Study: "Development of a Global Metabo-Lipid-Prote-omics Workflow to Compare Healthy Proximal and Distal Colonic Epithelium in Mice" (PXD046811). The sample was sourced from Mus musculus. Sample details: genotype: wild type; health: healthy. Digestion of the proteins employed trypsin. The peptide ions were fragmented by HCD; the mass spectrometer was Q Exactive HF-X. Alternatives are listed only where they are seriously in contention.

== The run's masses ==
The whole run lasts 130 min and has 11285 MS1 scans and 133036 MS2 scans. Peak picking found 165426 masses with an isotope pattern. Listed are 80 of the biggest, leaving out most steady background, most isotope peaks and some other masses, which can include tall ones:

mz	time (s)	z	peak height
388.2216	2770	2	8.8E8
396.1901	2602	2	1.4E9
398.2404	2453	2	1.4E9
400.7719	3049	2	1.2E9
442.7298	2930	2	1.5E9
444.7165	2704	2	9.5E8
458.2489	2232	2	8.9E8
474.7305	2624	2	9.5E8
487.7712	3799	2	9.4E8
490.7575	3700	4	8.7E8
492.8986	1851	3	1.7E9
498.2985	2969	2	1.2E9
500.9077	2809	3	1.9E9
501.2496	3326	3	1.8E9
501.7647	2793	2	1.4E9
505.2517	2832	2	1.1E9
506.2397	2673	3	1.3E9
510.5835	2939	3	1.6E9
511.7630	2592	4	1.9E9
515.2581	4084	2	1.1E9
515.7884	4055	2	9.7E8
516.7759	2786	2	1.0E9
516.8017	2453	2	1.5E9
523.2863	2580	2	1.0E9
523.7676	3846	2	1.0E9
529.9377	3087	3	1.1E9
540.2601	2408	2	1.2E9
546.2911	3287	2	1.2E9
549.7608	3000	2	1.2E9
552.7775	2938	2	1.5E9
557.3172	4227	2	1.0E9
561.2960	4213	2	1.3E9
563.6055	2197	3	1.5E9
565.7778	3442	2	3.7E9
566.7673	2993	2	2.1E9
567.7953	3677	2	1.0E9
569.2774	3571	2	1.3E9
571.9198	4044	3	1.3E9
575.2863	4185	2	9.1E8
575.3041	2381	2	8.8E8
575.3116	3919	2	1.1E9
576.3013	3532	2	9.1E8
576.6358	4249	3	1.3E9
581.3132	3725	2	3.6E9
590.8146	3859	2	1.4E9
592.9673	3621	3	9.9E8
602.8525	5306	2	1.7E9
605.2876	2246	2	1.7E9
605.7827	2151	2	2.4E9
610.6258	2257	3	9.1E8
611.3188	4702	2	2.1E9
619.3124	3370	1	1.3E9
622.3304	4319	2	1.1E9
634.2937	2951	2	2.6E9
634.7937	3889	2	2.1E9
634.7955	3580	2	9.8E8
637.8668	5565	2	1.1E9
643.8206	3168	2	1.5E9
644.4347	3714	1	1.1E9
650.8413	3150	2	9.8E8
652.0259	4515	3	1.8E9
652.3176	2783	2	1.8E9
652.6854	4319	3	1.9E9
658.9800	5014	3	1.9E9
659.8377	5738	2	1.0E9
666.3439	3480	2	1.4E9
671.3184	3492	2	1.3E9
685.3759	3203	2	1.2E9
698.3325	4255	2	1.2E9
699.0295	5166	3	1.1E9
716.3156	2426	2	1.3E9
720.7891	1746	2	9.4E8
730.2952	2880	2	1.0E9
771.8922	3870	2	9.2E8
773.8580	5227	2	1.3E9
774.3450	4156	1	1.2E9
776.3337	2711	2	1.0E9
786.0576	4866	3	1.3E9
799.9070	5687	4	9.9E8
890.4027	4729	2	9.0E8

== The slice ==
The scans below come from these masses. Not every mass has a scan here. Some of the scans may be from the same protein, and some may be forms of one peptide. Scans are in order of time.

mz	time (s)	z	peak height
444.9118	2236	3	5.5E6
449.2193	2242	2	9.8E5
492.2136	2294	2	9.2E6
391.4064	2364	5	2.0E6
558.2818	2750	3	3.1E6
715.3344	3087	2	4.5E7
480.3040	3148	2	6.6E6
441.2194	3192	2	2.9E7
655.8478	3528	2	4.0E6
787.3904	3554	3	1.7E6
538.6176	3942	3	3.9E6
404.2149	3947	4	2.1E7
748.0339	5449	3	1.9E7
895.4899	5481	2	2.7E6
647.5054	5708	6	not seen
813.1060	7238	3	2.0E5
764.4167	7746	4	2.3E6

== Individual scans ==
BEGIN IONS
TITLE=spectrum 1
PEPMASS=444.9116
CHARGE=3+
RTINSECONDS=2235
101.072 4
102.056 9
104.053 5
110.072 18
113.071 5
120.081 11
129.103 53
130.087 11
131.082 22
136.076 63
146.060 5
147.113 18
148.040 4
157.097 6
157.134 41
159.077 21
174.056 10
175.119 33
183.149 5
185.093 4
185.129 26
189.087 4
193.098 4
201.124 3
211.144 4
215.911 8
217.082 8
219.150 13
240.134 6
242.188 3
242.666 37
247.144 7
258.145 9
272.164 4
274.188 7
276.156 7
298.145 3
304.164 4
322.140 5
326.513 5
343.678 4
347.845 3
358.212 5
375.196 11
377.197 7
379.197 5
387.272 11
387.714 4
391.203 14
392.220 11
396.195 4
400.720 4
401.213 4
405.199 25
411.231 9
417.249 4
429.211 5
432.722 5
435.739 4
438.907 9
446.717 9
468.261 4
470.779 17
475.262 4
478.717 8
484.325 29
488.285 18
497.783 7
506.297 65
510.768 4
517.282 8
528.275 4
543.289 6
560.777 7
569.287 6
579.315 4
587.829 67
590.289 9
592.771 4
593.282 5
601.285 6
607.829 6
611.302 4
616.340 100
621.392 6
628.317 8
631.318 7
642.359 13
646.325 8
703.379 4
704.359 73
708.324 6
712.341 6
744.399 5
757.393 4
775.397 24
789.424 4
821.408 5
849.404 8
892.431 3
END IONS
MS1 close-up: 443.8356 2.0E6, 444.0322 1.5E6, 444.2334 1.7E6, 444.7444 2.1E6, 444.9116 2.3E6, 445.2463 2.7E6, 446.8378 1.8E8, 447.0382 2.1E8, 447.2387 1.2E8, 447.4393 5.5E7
Fragment assignments: y1 +R at 175.119, y2 +V at 274.188, y3 +L at 387.272, y4 +P at 484.325, y4++ at 242.666, y7++ +YRH at 470.779, y8++ +A at 506.297, y9++ +Y at 587.829, y9+++ at 392.220, y10++ +G at 616.340, y10+++ at 411.231, b2 +TG at 159.077, b3 +Y at 322.140, b6 +AYR at 712.341, b7 +H at 849.404, y8-NH3++ at 497.783, y9-NH3++ at 579.315, y10-NH3++ at 607.829, a2 at 131.082, a7 at 821.408, prec-H2O+++ at 438.907, PL-CO internal at 183.149, PL internal at 211.144, immonium H at 110.072, immonium Y at 136.076
Top hit: TGYAYRHPLVR (99%)
From: Gamma-adducin (Add3, Q9QYB5)

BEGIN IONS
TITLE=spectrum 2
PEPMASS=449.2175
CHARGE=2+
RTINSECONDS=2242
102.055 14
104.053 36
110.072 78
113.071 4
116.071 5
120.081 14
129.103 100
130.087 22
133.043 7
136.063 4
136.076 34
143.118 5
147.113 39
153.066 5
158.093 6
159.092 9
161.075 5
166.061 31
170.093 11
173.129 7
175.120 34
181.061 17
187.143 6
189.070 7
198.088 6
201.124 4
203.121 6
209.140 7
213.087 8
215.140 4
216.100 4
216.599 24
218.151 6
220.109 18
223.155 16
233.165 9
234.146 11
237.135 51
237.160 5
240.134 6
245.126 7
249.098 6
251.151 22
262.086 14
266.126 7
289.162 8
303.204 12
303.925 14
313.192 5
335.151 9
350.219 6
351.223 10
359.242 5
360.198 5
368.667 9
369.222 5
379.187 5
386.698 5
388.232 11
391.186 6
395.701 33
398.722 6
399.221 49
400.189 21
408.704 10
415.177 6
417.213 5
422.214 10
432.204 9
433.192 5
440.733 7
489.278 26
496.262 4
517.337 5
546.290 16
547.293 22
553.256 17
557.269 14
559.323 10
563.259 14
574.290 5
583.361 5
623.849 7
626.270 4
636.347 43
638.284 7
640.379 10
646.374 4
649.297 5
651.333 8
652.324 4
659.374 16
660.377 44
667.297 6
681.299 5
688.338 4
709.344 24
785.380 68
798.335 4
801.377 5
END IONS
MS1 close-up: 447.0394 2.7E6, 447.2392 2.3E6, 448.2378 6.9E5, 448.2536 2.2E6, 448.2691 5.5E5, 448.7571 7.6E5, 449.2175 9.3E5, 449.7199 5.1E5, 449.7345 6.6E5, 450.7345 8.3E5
Fragment assignments: y1 +R at 175.120, y2 +N at 289.162, y3 +V at 388.232, y4 +T at 489.278, y5 +F at 636.347, b2 +NM(+15.99) at 262.086, y1-NH3 at 158.093, b2-CH4SO at 198.088, immonium M at 104.053, immonium F at 120.081
Top hit: NM(+15.99)FTVNR (90%)
From: Cadherin-1 (Cdh1, P09803)

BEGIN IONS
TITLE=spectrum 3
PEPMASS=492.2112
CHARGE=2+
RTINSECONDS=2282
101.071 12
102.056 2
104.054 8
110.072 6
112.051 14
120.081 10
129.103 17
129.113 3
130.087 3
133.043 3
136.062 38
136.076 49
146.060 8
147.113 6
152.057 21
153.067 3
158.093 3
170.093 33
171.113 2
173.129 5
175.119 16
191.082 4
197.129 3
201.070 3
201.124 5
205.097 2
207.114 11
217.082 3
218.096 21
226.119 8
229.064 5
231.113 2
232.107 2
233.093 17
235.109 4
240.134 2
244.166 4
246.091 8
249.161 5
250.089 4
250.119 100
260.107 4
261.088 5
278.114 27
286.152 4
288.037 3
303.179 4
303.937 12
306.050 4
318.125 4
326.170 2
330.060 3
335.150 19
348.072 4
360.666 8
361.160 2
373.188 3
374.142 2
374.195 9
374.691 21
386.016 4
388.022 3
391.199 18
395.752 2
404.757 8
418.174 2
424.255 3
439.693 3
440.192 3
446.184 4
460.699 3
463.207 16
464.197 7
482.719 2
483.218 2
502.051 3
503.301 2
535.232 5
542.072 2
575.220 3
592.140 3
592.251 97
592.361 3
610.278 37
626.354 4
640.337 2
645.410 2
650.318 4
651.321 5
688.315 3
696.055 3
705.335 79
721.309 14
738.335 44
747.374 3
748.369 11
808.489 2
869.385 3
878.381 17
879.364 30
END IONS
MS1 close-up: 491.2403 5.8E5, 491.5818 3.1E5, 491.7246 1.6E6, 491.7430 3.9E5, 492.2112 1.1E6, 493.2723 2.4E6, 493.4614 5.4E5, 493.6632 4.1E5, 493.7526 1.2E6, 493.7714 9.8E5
Fragment assignments: y1 +R at 175.119, y2 +Q at 303.179, y3 +C(+57.02) at 463.207, y4 +F at 610.278, y5 +Q at 738.335, y6 +M at 869.385, b2 +NM at 246.091, y1-NH3 at 158.093, y2-NH3 at 286.152, y3-NH3 at 446.184, y5-NH3 at 721.309, y5-NH3++ at 361.160, b2-NH3 at 229.064, a2 at 218.096, immonium Q at 101.071, immonium M at 104.054, immonium F at 120.081, immonium R at 129.113, immonium C(cam) at 133.043
Top hit: NMQFC(+57.02)QR (90%)
From: Cadherin-1 (Cdh1, P09803)
Likely co-fragmented peptide: NYLGAEC(+57.02)R, 2+, precursor 491.72. Ions: b2 at 278.114, y2 at 335.150, b3 at 391.199, y4 at 535.232, y5 at 592.251, y6 at 705.335

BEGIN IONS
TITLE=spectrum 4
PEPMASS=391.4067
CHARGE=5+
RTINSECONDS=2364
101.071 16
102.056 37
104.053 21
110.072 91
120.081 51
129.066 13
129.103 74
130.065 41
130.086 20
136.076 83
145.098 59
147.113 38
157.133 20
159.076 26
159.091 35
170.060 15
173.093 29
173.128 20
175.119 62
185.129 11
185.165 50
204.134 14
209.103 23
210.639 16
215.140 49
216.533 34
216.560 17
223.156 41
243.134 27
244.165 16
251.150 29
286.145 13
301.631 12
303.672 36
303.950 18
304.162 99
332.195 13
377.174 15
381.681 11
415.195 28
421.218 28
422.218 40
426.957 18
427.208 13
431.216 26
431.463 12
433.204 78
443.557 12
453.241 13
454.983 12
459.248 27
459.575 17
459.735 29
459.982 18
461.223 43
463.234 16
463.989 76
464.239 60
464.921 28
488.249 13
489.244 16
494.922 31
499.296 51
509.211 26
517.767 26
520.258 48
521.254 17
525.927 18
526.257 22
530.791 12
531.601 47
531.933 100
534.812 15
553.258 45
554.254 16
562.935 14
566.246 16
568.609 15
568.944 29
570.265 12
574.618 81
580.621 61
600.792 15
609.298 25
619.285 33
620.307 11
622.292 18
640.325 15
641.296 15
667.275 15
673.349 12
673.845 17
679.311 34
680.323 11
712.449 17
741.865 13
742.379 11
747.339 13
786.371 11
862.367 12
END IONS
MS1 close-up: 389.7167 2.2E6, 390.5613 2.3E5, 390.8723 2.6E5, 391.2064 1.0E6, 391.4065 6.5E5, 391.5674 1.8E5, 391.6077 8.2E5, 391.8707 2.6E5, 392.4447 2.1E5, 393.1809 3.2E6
Fragment assignments: y1 +R at 175.119, y2 +E at 304.162, y3 +E at 433.204, y4 +W at 619.285, y5 +Q at 747.339, y6 +D at 862.367, y9++ +LNK at 609.298, y10++ +K at 673.349, y11+++ +H at 494.922, y13+++ +EQ at 580.621, y3-H2O at 415.195, y4-NH3++ at 301.631, y9-NH3++ at 600.792, b4-NH3 at 453.241, a2 at 185.165, immonium Q at 101.071, immonium E at 102.056, immonium H at 110.072, immonium W at 159.091, y10++ M+1 at 673.845
Top hit: VLEQHKLNKDQWEER isolated at M+1 (90%)
From: Moesin (Msn, P26041)

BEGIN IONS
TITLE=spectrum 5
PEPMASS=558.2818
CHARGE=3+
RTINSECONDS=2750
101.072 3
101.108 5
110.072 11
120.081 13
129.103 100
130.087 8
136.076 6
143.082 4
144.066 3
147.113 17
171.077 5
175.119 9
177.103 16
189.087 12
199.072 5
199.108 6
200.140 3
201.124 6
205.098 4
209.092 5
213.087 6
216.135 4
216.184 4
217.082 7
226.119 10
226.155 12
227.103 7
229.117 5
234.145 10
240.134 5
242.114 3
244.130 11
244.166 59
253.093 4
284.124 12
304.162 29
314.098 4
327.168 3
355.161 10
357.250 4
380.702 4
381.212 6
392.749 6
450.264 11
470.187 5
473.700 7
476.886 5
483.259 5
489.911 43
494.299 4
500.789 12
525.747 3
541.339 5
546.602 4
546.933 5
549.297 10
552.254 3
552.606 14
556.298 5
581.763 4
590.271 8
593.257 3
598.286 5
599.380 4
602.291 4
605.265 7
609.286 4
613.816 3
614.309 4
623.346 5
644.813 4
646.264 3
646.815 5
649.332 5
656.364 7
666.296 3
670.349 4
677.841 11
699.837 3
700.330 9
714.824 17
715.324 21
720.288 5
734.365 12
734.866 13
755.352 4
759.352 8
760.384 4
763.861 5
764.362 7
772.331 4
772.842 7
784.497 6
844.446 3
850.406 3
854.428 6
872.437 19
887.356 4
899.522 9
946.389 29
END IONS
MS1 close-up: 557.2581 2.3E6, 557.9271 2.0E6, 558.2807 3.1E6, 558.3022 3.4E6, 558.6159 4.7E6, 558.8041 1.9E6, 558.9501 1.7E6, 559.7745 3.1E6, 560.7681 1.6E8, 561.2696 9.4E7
Fragment assignments: y1 +K at 147.113, y2 +S at 234.145, y3 +F at 381.212, y4 +L at 494.299, y5 +E at 623.346, y6 +H at 760.384, y6++ at 380.702, y11++ at 644.813, b6 at 670.349, b9++ +ENH at 525.747, b10++ +E at 590.271, b11++ +L at 646.815, b13++ +FS at 763.861, y1-H2O at 129.103, y1-NH3 at 130.087, y2-H2O at 216.135, y12-H2O++ at 699.837, y12-NH3++ at 700.330, y13-NH3++ at 764.362, b2-NH3 at 240.134, b2-H2O++ at 120.081, b6-NH3++ at 327.168, b10-NH3++ at 581.763, b13-NH3++ at 755.352, a1 at 101.108, prec-NH3+++ at 552.606, immonium Q at 101.072, immonium H at 110.072
Top hit: KQQGLDENHELFSK (99%)
From: a variant or close relative of Gamma-adducin (Add3, Q9QYB5)
Likely co-fragmented peptide: DTDGKELLPK, 2+, precursor 558.30. Ions: b2 at 217.082, y2 at 244.166, y3 at 357.250, y5 at 599.380, b6 at 646.264, b7 at 759.352, b8 at 872.437, y8 at 899.522

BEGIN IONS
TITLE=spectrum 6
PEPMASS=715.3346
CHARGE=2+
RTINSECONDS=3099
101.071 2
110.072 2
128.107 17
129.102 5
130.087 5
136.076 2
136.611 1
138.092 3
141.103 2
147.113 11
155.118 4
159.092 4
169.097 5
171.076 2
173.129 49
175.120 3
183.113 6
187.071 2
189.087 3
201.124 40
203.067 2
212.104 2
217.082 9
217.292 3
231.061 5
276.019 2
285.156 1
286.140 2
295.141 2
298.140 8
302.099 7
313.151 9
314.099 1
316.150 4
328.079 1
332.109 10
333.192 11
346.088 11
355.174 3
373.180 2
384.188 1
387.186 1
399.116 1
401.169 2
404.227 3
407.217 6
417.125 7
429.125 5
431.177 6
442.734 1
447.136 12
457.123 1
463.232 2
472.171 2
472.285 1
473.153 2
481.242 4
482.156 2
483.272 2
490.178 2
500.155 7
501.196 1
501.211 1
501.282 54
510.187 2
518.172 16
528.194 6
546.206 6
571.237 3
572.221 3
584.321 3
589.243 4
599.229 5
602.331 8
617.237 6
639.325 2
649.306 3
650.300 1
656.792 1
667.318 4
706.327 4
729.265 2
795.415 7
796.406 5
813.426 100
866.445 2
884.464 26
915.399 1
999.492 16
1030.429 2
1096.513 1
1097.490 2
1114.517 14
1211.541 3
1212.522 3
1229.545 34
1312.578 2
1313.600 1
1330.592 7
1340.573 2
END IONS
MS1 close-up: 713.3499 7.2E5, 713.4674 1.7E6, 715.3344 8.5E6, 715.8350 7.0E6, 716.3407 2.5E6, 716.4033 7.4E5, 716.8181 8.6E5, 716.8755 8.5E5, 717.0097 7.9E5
Fragment assignments: y1 +K at 147.113, y2 +W at 333.192, y3 +A at 404.227, y4 +P at 501.282, y5 +T at 602.331, y7 +PN at 813.426, y7++ at 407.217, y8 +A at 884.464, y8++ at 442.734, y9 +D at 999.492, y10 +D at 1114.517, y11 +D at 1229.545, y12 +T at 1330.592, b2 +VT at 201.124, b3 +D at 316.150, b4 +D at 431.177, b5 +D at 546.206, b6 +A at 617.237, y1-H2O at 129.102, y1-NH3 at 130.087, y4-H2O at 483.272, y5-H2O at 584.321, y7-H2O at 795.415, y7-NH3 at 796.406, y8-H2O at 866.445, y10-H2O at 1096.513, y11-H2O at 1211.541, y11-NH3 at 1212.522, y12-H2O at 1312.578, y12-H2O++ at 656.792, b2-H2O at 183.113, b3-H2O at 298.140, b5-H2O at 528.194, b6-H2O at 599.229, a2 at 173.129, a6 at 589.243, prec-H2O++ at 706.327, AP-CO internal at 141.103, AP internal at 169.097, DA internal at 187.071, TD-CO internal at 189.087, DD-CO internal at 203.067, PN internal at 212.104, TD internal at 217.082, DD internal at 231.061, PNT-H2O internal at 295.141, DDA internal at 302.099, PNT internal at 313.151, TDD-H2O internal at 314.099, TDD internal at 332.109, DDD internal at 346.088, PAW internal at 355.174, APNT internal at 384.188, DDDA internal at 417.125, TDDD internal at 447.136, PNTPA internal at 481.242, PNTPAW internal at 667.318, immonium W at 159.092
Top hit: VTDDDAPNTPAWK (99%)
From: Cadherin-1 (Cdh1, P09803)

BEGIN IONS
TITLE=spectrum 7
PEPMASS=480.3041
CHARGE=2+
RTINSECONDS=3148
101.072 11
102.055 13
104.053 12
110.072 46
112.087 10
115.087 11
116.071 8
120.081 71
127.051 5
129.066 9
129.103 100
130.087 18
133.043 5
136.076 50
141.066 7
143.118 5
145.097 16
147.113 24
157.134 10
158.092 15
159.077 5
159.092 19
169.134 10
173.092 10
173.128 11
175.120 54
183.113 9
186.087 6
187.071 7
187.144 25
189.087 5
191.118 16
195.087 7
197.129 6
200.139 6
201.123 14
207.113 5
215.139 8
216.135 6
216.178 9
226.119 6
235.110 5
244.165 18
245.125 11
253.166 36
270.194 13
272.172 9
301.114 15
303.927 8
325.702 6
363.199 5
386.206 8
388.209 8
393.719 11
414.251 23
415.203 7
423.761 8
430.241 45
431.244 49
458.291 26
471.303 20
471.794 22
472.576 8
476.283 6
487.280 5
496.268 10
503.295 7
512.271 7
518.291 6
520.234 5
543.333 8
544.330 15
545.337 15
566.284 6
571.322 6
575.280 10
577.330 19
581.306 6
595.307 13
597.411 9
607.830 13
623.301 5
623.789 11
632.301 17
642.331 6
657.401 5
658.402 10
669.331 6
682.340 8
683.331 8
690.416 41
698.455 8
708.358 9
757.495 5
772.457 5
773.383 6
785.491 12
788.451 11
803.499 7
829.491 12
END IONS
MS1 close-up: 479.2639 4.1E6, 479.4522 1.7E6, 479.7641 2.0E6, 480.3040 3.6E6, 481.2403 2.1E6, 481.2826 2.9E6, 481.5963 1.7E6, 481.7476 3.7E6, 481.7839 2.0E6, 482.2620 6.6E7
Fragment assignments: y1 +R at 175.120, y3 +TS at 363.199, y4 +L at 476.283, y5 +T at 577.330, y6 +I at 690.416, y7++ +R at 423.761, b2 +IR at 270.194, b5 +ITL at 597.411, b6 +T at 698.455, b7 +S at 785.491, y1-NH3 at 158.092, y2-NH3 at 245.125, y7-NH3 at 829.491, b2-NH3 at 253.166, a7 at 757.495, prec-H2O++ at 471.303, prec-NH3++ at 471.794, immonium R-NH3 at 112.087
Top hit: IRITLTSR (99%)
From: Small ribosomal subunit protein uS10 (Rps20, P60867)

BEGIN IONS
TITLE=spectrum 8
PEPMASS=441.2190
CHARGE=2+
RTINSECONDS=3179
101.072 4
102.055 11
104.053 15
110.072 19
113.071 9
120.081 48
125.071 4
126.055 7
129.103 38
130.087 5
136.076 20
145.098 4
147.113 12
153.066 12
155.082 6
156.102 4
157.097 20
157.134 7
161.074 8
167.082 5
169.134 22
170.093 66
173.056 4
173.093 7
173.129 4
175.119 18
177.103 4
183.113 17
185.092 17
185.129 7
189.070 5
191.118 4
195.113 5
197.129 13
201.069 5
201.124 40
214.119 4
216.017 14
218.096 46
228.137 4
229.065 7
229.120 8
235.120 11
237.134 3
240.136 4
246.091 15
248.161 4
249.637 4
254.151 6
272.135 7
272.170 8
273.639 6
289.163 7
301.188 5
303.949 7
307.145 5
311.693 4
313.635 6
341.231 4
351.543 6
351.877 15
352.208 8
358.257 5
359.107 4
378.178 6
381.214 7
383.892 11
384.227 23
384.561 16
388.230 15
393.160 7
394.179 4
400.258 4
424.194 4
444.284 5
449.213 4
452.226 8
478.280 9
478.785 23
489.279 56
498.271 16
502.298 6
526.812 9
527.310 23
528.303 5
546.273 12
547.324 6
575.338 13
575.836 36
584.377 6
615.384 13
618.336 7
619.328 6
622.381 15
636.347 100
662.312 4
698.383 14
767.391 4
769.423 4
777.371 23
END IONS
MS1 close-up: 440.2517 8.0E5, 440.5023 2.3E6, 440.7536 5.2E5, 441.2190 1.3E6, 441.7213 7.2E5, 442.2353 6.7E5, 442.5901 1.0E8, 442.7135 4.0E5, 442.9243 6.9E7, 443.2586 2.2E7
Against scan 2, the neutral mass is about 16.00 Da lighter. Shared peaks include scan 2's y1, y2, y3, y4 and y5. Shifted by that mass: that scan's b2 to 246.091.
Fragment assignments: y1 +R at 175.119, y2 +N at 289.163, y3 +V at 388.230, y4 +T at 489.279, y5 +F at 636.347, y6 +M at 767.391, b2 +NM at 246.091, b3 +F at 393.160, y2-NH3 at 272.135, y5-H2O at 618.336, b2-NH3 at 229.065, a2 at 218.096, immonium M at 104.053, immonium F at 120.081
Top hit: NMFTVNR (99%)
From: Cadherin-1 (Cdh1, P09803)

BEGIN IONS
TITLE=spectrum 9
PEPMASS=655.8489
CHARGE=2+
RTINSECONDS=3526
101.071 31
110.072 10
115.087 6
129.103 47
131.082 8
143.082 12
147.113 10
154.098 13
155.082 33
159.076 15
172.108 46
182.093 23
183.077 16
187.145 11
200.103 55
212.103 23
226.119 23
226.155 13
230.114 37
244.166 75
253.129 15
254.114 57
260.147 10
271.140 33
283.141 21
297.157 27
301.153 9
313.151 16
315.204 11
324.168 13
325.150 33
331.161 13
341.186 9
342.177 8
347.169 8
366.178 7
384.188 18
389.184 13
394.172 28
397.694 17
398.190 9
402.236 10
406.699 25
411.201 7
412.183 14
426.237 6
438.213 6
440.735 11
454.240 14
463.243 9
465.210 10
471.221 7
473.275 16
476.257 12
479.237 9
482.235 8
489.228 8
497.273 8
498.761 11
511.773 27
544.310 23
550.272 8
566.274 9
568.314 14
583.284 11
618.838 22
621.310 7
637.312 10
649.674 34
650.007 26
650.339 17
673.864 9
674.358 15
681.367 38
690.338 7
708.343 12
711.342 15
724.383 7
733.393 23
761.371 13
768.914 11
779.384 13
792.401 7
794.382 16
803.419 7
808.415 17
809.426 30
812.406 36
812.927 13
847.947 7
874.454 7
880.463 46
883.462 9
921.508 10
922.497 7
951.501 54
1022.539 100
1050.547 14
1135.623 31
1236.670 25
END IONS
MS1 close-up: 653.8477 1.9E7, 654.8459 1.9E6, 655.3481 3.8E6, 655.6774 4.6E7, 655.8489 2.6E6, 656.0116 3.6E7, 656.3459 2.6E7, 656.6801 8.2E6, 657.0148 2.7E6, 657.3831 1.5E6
Fragment assignments: y1 +K at 147.113, y6 at 809.426, y7 +I at 922.497, b2 +KM at 260.147, b3 +E at 389.184, b7 at 921.508, b8 +E at 1050.547, y1-H2O at 129.103, y6-NH3 at 792.401, y9-NH3++ at 583.284, b5-H2O++ at 324.168, immonium Q at 101.071
Top hit: KMEIYQKENK (45%)
From: CDK-activating kinase assembly factor MAT1 (Mnat1, P51949), if the peptide is right
Likely co-fragmented peptide: QAAASATQTIAAAQHAASAPK, 3+, precursor 655.68. Ions: b2 at 200.103, y2 at 244.166, b3 at 271.140, y3 at 315.204, b4 at 342.177, y4 at 402.236, y5 at 473.275, y6 at 544.310, y10 at 951.501, y11 at 1022.539, y12 at 1135.623, y13 at 1236.670

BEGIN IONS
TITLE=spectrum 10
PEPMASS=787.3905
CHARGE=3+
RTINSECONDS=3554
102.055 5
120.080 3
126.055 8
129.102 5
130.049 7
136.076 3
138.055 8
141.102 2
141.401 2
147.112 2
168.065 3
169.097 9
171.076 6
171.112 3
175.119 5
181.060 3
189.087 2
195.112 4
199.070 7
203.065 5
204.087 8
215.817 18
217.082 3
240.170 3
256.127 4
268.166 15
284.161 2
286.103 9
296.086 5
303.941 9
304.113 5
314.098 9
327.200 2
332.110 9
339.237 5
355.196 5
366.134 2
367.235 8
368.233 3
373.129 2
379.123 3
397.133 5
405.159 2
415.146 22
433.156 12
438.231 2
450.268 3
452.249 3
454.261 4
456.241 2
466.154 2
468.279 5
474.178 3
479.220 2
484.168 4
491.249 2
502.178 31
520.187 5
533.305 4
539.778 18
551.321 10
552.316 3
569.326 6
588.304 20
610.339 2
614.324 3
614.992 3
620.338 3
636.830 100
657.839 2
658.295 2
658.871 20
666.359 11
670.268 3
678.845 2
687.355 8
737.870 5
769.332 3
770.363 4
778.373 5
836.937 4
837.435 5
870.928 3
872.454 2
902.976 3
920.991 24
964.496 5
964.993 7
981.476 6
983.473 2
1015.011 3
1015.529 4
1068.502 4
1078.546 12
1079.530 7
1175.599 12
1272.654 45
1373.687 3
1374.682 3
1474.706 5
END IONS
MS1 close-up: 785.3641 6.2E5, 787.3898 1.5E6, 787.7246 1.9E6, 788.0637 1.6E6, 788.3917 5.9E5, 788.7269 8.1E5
Fragment assignments: y1 +R at 175.119, y4 +HKE at 569.326, y5 +P at 666.359, y8 +PSM at 981.476, y8++ at 491.249, y9 +P at 1078.546, y9++ at 539.778, y10 +P at 1175.599, y10++ at 588.304, y11 +P at 1272.654, y11++ at 636.830, y12 +T at 1373.687, y12++ at 687.355, y13++ +T at 737.870, y15++ +VV at 836.937, y16++ +A at 872.454, y17++ +P at 920.991, y18++ +S at 964.496, y19++ +T at 1015.011, b1 +(+42.01)-S at 130.049, b2 +S at 217.082, b3 +D at 332.110, b4 +T at 433.156, b5 +S at 520.187, y12-NH3++ at 678.845, b2-H2O at 199.070, b3-H2O at 314.098, b4-H2O at 415.146, b5-H2O at 502.178, b7-H2O at 670.268, b8-H2O at 769.332, a1 at 102.055, a2 at 189.087, a3 at 304.113, a4 at 405.159, PA-CO internal at 141.102, PA internal at 169.097, AV internal at 171.112, PP internal at 195.112, SD internal at 203.065, SPA internal at 256.127, PAV internal at 268.166, SPAV internal at 355.196, PAVV internal at 367.235, PAVVT internal at 468.279, y15++ M+1 at 837.435, y18++ M+1 at 964.993, y12 M+1 at 1374.682
Top hit: (+42.01)-SSDTSPAVVTTPPPPSMPHKER (99%)
From: Gamma-adducin (Add3, Q9QYB5)

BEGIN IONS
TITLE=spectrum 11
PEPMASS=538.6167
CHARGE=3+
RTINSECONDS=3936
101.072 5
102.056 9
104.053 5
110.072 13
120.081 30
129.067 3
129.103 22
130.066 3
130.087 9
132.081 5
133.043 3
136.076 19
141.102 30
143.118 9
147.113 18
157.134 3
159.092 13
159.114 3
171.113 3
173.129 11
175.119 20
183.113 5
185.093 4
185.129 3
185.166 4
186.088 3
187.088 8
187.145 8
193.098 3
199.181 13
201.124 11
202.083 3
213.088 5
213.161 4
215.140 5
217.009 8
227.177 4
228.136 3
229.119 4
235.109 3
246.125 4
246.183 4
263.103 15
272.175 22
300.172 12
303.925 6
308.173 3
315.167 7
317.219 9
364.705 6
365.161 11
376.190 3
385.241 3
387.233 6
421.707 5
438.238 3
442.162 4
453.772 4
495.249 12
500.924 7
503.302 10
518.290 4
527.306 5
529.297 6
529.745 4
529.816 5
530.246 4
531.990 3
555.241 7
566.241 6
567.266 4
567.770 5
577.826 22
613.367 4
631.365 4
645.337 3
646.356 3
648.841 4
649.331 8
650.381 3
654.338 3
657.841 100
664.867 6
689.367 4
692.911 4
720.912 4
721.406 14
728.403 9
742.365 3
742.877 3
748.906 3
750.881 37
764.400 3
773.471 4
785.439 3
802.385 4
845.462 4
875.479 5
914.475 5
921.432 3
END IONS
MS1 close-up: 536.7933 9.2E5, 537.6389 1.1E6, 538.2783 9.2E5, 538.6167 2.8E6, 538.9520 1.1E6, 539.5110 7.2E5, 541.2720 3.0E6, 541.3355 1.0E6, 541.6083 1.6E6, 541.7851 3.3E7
Fragment assignments: y1 +R at 175.119, y5 at 613.367, y6++ +R at 385.241, y7++ +H at 453.772, y8++ +F at 527.306, y9++ +T at 577.826, y10++ +C(+57.02) at 657.841, y11++ +W at 750.881, y11+++ at 500.924, b2 +LW at 300.172, y10-H2O++ at 648.841, y10-NH3++ at 649.331, y11-NH3++ at 742.365, a2 at 272.175, immonium E at 102.056, immonium H at 110.072, immonium F at 120.081, immonium C(cam) at 133.043, immonium W at 159.092
Top hit: LWC(+57.02)TFHRPELVR (99%)
From: Aldo-keto reductase family 1, member C19 (Akr1c19, G3X9Y6)

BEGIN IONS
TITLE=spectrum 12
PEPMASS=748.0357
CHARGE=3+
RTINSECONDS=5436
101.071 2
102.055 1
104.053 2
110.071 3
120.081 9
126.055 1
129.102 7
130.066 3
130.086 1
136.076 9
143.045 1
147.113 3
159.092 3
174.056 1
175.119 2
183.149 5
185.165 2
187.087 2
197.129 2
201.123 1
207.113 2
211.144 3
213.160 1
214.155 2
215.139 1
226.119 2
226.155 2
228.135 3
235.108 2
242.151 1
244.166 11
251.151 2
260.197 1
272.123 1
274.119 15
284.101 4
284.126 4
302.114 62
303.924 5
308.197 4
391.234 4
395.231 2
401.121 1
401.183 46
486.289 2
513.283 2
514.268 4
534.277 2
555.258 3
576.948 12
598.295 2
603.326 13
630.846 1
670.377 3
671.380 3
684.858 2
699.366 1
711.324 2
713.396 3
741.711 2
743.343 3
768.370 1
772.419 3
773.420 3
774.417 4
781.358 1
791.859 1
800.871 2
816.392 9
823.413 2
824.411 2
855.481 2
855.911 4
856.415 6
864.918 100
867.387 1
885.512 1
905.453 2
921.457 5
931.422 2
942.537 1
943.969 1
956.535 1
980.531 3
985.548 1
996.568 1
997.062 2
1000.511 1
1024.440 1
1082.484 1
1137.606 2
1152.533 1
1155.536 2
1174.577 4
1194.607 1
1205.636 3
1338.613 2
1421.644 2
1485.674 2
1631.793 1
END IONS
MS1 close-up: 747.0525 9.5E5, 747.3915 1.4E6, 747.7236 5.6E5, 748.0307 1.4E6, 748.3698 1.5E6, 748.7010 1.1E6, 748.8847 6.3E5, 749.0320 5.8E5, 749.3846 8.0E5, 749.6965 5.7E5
Fragment assignments: y1 +K at 147.113, y2 +P at 244.166, y3 +F at 391.234, y10 at 1174.577, y12 +SC(+57.02) at 1421.644, y12++ at 711.324, y14++ +PI at 816.392, y15++ +P at 864.918, y16++ +I at 921.457, b2 +DW at 302.114, b3 +V at 401.183, b4 +I at 514.268, y1-H2O at 129.102, y1-NH3 at 130.086, y2-H2O at 226.155, y15-H2O++ at 855.911, b2-H2O at 284.101, a2 at 274.119, IP-CO internal at 183.149, VI-CO internal at 185.165, IS internal at 201.123, IP internal at 211.144, VI internal at 213.160, IPP internal at 308.197, PPIS internal at 395.231, PPISC(+57.02) internal at 555.258, immonium E at 102.055, immonium F at 120.081, immonium W at 159.092, y15-H2O++ M+1 at 856.415
Top hit: DWVIPPISC(+57.02)PENEKGEFPK (99%)
From: Cadherin-1 (Cdh1, P09803)

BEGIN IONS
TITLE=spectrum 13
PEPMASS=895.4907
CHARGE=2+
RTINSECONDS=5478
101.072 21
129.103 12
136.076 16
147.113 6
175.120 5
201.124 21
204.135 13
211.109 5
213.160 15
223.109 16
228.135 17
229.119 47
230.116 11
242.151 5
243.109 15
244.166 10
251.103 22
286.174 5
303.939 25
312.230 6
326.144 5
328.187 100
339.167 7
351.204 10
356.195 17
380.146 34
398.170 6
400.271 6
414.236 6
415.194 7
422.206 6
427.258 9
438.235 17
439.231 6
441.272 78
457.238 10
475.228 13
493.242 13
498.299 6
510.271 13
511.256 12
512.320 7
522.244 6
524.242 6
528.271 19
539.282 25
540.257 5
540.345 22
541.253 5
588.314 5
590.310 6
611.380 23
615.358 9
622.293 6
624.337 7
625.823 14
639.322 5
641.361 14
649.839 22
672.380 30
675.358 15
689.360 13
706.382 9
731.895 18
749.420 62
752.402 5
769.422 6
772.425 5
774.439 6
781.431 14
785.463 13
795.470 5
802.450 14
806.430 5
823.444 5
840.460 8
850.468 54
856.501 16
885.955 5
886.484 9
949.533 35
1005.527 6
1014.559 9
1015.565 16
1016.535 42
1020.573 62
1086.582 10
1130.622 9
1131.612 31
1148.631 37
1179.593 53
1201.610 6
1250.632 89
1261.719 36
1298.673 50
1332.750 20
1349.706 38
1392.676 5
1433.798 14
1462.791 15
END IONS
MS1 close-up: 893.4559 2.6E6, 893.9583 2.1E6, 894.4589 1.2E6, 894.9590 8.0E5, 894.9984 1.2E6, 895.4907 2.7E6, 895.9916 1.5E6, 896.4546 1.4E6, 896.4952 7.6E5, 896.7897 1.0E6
Fragment assignments: y1 +K at 147.113, y2 +P at 244.166, y3 +R at 400.271, y5 +SQ at 615.358, y6 +G at 672.380, y7 +L at 785.463, y8 +A at 856.501, y9 +C(+57.02) at 1016.535, y10 +Y at 1179.593, y10++ at 590.310, y11 +A at 1250.632, y11++ at 625.823, y12 +V at 1349.706, y12++ at 675.358, y13 +L at 1462.791, y13++ at 731.895, y14++ +V at 781.431, b2 +DI at 229.119, b3 +V at 328.187, b4 +L at 441.272, b5 +V at 540.345, b6 +A at 611.380, b7 +Y at 774.439, y1-H2O at 129.103, y14-H2O++ at 772.425, b2-H2O at 211.109, a2 at 201.124, prec-H2O++ at 886.484, IV internal at 213.160, ALG internal at 242.151, VLV internal at 312.230, immonium Q at 101.072, immonium Y at 136.076
Top hit: DIVLVAYC(+57.02)ALGSQRPK (99%)
From: Aldo-keto reductase family 1, member C19 (Akr1c19, G3X9Y6)

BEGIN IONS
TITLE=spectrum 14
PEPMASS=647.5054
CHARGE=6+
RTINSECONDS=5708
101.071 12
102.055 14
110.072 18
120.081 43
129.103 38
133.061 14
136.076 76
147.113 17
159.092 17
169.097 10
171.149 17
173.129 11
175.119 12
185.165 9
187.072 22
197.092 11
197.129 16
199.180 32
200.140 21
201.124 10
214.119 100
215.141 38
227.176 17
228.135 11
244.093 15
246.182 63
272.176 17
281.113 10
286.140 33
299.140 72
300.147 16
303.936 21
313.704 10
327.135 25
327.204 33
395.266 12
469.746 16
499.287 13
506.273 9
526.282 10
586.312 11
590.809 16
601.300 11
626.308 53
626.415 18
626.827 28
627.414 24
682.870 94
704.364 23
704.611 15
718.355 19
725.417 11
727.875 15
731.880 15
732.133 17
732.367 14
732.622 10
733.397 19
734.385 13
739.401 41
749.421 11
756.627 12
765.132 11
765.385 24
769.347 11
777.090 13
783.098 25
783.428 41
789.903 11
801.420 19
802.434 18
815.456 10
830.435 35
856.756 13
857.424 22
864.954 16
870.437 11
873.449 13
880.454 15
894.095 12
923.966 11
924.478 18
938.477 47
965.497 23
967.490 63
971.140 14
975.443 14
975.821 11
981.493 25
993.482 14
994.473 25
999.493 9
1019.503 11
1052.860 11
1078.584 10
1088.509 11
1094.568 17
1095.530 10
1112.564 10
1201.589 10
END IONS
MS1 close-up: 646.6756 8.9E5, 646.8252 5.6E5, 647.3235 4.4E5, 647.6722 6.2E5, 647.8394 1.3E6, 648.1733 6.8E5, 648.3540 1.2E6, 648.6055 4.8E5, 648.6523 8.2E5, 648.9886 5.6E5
Fragment assignments: y1 +K at 147.113, y2 +V at 246.182, y7 at 802.434, y8 +Y at 965.497, y9 +I at 1078.584, y16++ at 873.449, y17++ +T at 923.966, y26+++ at 938.477, y28+++ +DQ at 1019.503, b2 +VN at 214.119, b3 +I at 327.204, b7 at 725.417, y1-H2O at 129.103, y16-NH3++ at 864.954, b2-NH3 at 197.092, GEV internal at 286.140, immonium Q at 101.071, immonium E at 102.055, immonium H at 110.072, immonium F at 120.081, immonium Y at 136.076
Top hit: VNIIGEVVDQGSTDLKIDHTGFSPHAAIYSTRPDVK (90%)
From: Gamma-adducin (Add3, Q9QYB5)

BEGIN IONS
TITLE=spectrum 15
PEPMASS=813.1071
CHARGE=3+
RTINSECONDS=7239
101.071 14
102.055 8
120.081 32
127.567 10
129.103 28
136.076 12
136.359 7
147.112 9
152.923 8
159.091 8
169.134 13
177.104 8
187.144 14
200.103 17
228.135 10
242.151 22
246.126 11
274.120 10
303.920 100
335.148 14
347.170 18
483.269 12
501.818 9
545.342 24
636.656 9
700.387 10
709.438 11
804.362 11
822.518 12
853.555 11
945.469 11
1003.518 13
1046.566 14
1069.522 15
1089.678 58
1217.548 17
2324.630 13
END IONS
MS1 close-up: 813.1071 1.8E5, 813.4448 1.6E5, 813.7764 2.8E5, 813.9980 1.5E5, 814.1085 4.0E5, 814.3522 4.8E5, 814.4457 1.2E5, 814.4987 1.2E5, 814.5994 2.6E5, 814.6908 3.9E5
Fragment assignments: y1 +K at 147.112, y4 +AQH at 483.269, y6 +LL at 709.438, y7 +L at 822.518, y10 +PVA at 1089.678, y10++ at 545.342, b2 +QA at 200.103, b3 +F at 347.170, y1-H2O at 129.103, a1 at 101.071, immonium E at 102.055, immonium F at 120.081
Top hit: QAFLDELESSDLPVALLLAQHK (90%)
From: CDK-activating kinase assembly factor MAT1 (Mnat1, P51949)

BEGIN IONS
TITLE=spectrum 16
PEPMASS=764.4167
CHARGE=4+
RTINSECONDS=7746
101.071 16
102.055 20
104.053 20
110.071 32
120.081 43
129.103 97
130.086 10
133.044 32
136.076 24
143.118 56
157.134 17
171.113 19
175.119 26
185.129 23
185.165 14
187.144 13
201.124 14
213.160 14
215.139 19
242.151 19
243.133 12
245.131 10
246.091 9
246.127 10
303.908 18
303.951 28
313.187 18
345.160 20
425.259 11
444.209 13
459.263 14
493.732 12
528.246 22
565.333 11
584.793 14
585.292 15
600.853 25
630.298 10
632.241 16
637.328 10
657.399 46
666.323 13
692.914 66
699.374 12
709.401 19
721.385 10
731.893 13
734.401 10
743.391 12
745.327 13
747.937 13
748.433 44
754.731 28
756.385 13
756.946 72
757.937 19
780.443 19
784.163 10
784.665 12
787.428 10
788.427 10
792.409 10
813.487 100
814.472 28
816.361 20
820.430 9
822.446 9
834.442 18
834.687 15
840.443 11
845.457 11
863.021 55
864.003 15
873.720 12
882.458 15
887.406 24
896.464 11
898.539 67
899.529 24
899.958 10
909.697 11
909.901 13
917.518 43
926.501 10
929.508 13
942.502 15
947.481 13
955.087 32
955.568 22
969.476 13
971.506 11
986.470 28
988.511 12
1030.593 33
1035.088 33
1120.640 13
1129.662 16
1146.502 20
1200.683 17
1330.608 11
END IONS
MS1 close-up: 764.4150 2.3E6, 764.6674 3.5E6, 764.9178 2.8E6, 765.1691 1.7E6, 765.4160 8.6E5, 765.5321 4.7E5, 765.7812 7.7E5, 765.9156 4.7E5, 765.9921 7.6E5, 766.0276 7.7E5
Fragment assignments: y1 +R at 175.119, y3 +IH at 425.259, y6 +QGV at 709.401, y7 +A at 780.443, y8 +H at 917.518, y8++ at 459.263, y9 +L at 1030.593, y10 +V at 1129.662, y10++ at 565.333, y11 +A at 1200.683, y11++ at 600.853, y12++ +L at 657.399, y13++ +A at 692.914, y14++ +Q at 756.946, y15++ +L at 813.487, y16++ +V at 863.021, y17++ +A at 898.539, y18++ +L at 955.087, y19++ +C(+57.02) at 1035.088, b2 +MN at 246.091, b5 +EEQ at 632.241, b6 +I at 745.327, b7 +A at 816.361, b8 +A at 887.406, b9 +V at 986.470, b10 +C(+57.02) at 1146.502, b12 +LA at 1330.608, y14-NH3++ at 748.433, AV-CO internal at 143.118, IA-CO internal at 157.134, AV internal at 171.113, IA internal at 185.129, VL-CO internal at 185.165, VL internal at 213.160, QI internal at 242.151, QIA internal at 313.187, C(+57.02)LA internal at 345.160, immonium Q at 101.071, immonium E at 102.055, immonium M at 104.053, immonium H at 110.071, immonium C(cam) at 133.044
Top hit: MNEEQIAAVC(+57.02)LAVLQALAVLHAQGVIHR (99%)
From: Serine/threonine-protein kinase PAK 4 (Pak4, Q8BTW9)

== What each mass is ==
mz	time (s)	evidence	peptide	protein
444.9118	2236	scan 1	TGYAYRHPLVR	Add3
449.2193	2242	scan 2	NM(+15.99)FTVNR	Cdh1
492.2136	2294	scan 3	NMQFC(+57.02)QR	Cdh1
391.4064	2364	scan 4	VLEQHKLNKDQWEER isolated at M+1	Msn
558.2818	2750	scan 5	KQQGLDENHELFSK	a variant or close relative of Add3
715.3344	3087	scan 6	VTDDDAPNTPAWK	Cdh1
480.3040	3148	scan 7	IRITLTSR	Rps20
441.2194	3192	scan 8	NMFTVNR	Cdh1
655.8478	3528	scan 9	KMEIYQKENK (only a guess)	Mnat1, if the peptide is right
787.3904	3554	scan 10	(+42.01)-SSDTSPAVVTTPPPPSMPHKER	Add3
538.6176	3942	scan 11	LWC(+57.02)TFHRPELVR	Akr1c19
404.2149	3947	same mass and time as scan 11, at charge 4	LWC(+57.02)TFHRPELVR	Akr1c19
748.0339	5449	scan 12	DWVIPPISC(+57.02)PENEKGEFPK	Cdh1
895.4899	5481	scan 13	DIVLVAYC(+57.02)ALGSQRPK	Akr1c19
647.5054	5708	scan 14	VNIIGEVVDQGSTDLKIDHTGFSPHAAIYSTRPDVK	Add3
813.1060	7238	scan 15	QAFLDELESSDLPVALLLAQHK	Mnat1
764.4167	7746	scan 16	MNEEQIAAVC(+57.02)LAVLQALAVLHAQGVIHR	Pak4

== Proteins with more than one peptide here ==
- Scans 1, 5, 10 and 14: 4 peptides of Gamma-adducin (Add3, Q9QYB5) or of its close relatives.
- Scans 2, 3, 6, 8 and 12: 4 peptides of Cadherin-1 (Cdh1, P09803). These scans cover residues 157-175, 317-323, 400-412 and 601-607 of its 884 residues.
- Scans 11 and 13: 2 peptides of Aldo-keto reductase family 1, member C19 (Akr1c19, G3X9Y6). These scans cover residues 85-96 and 210-225 of its 323 residues.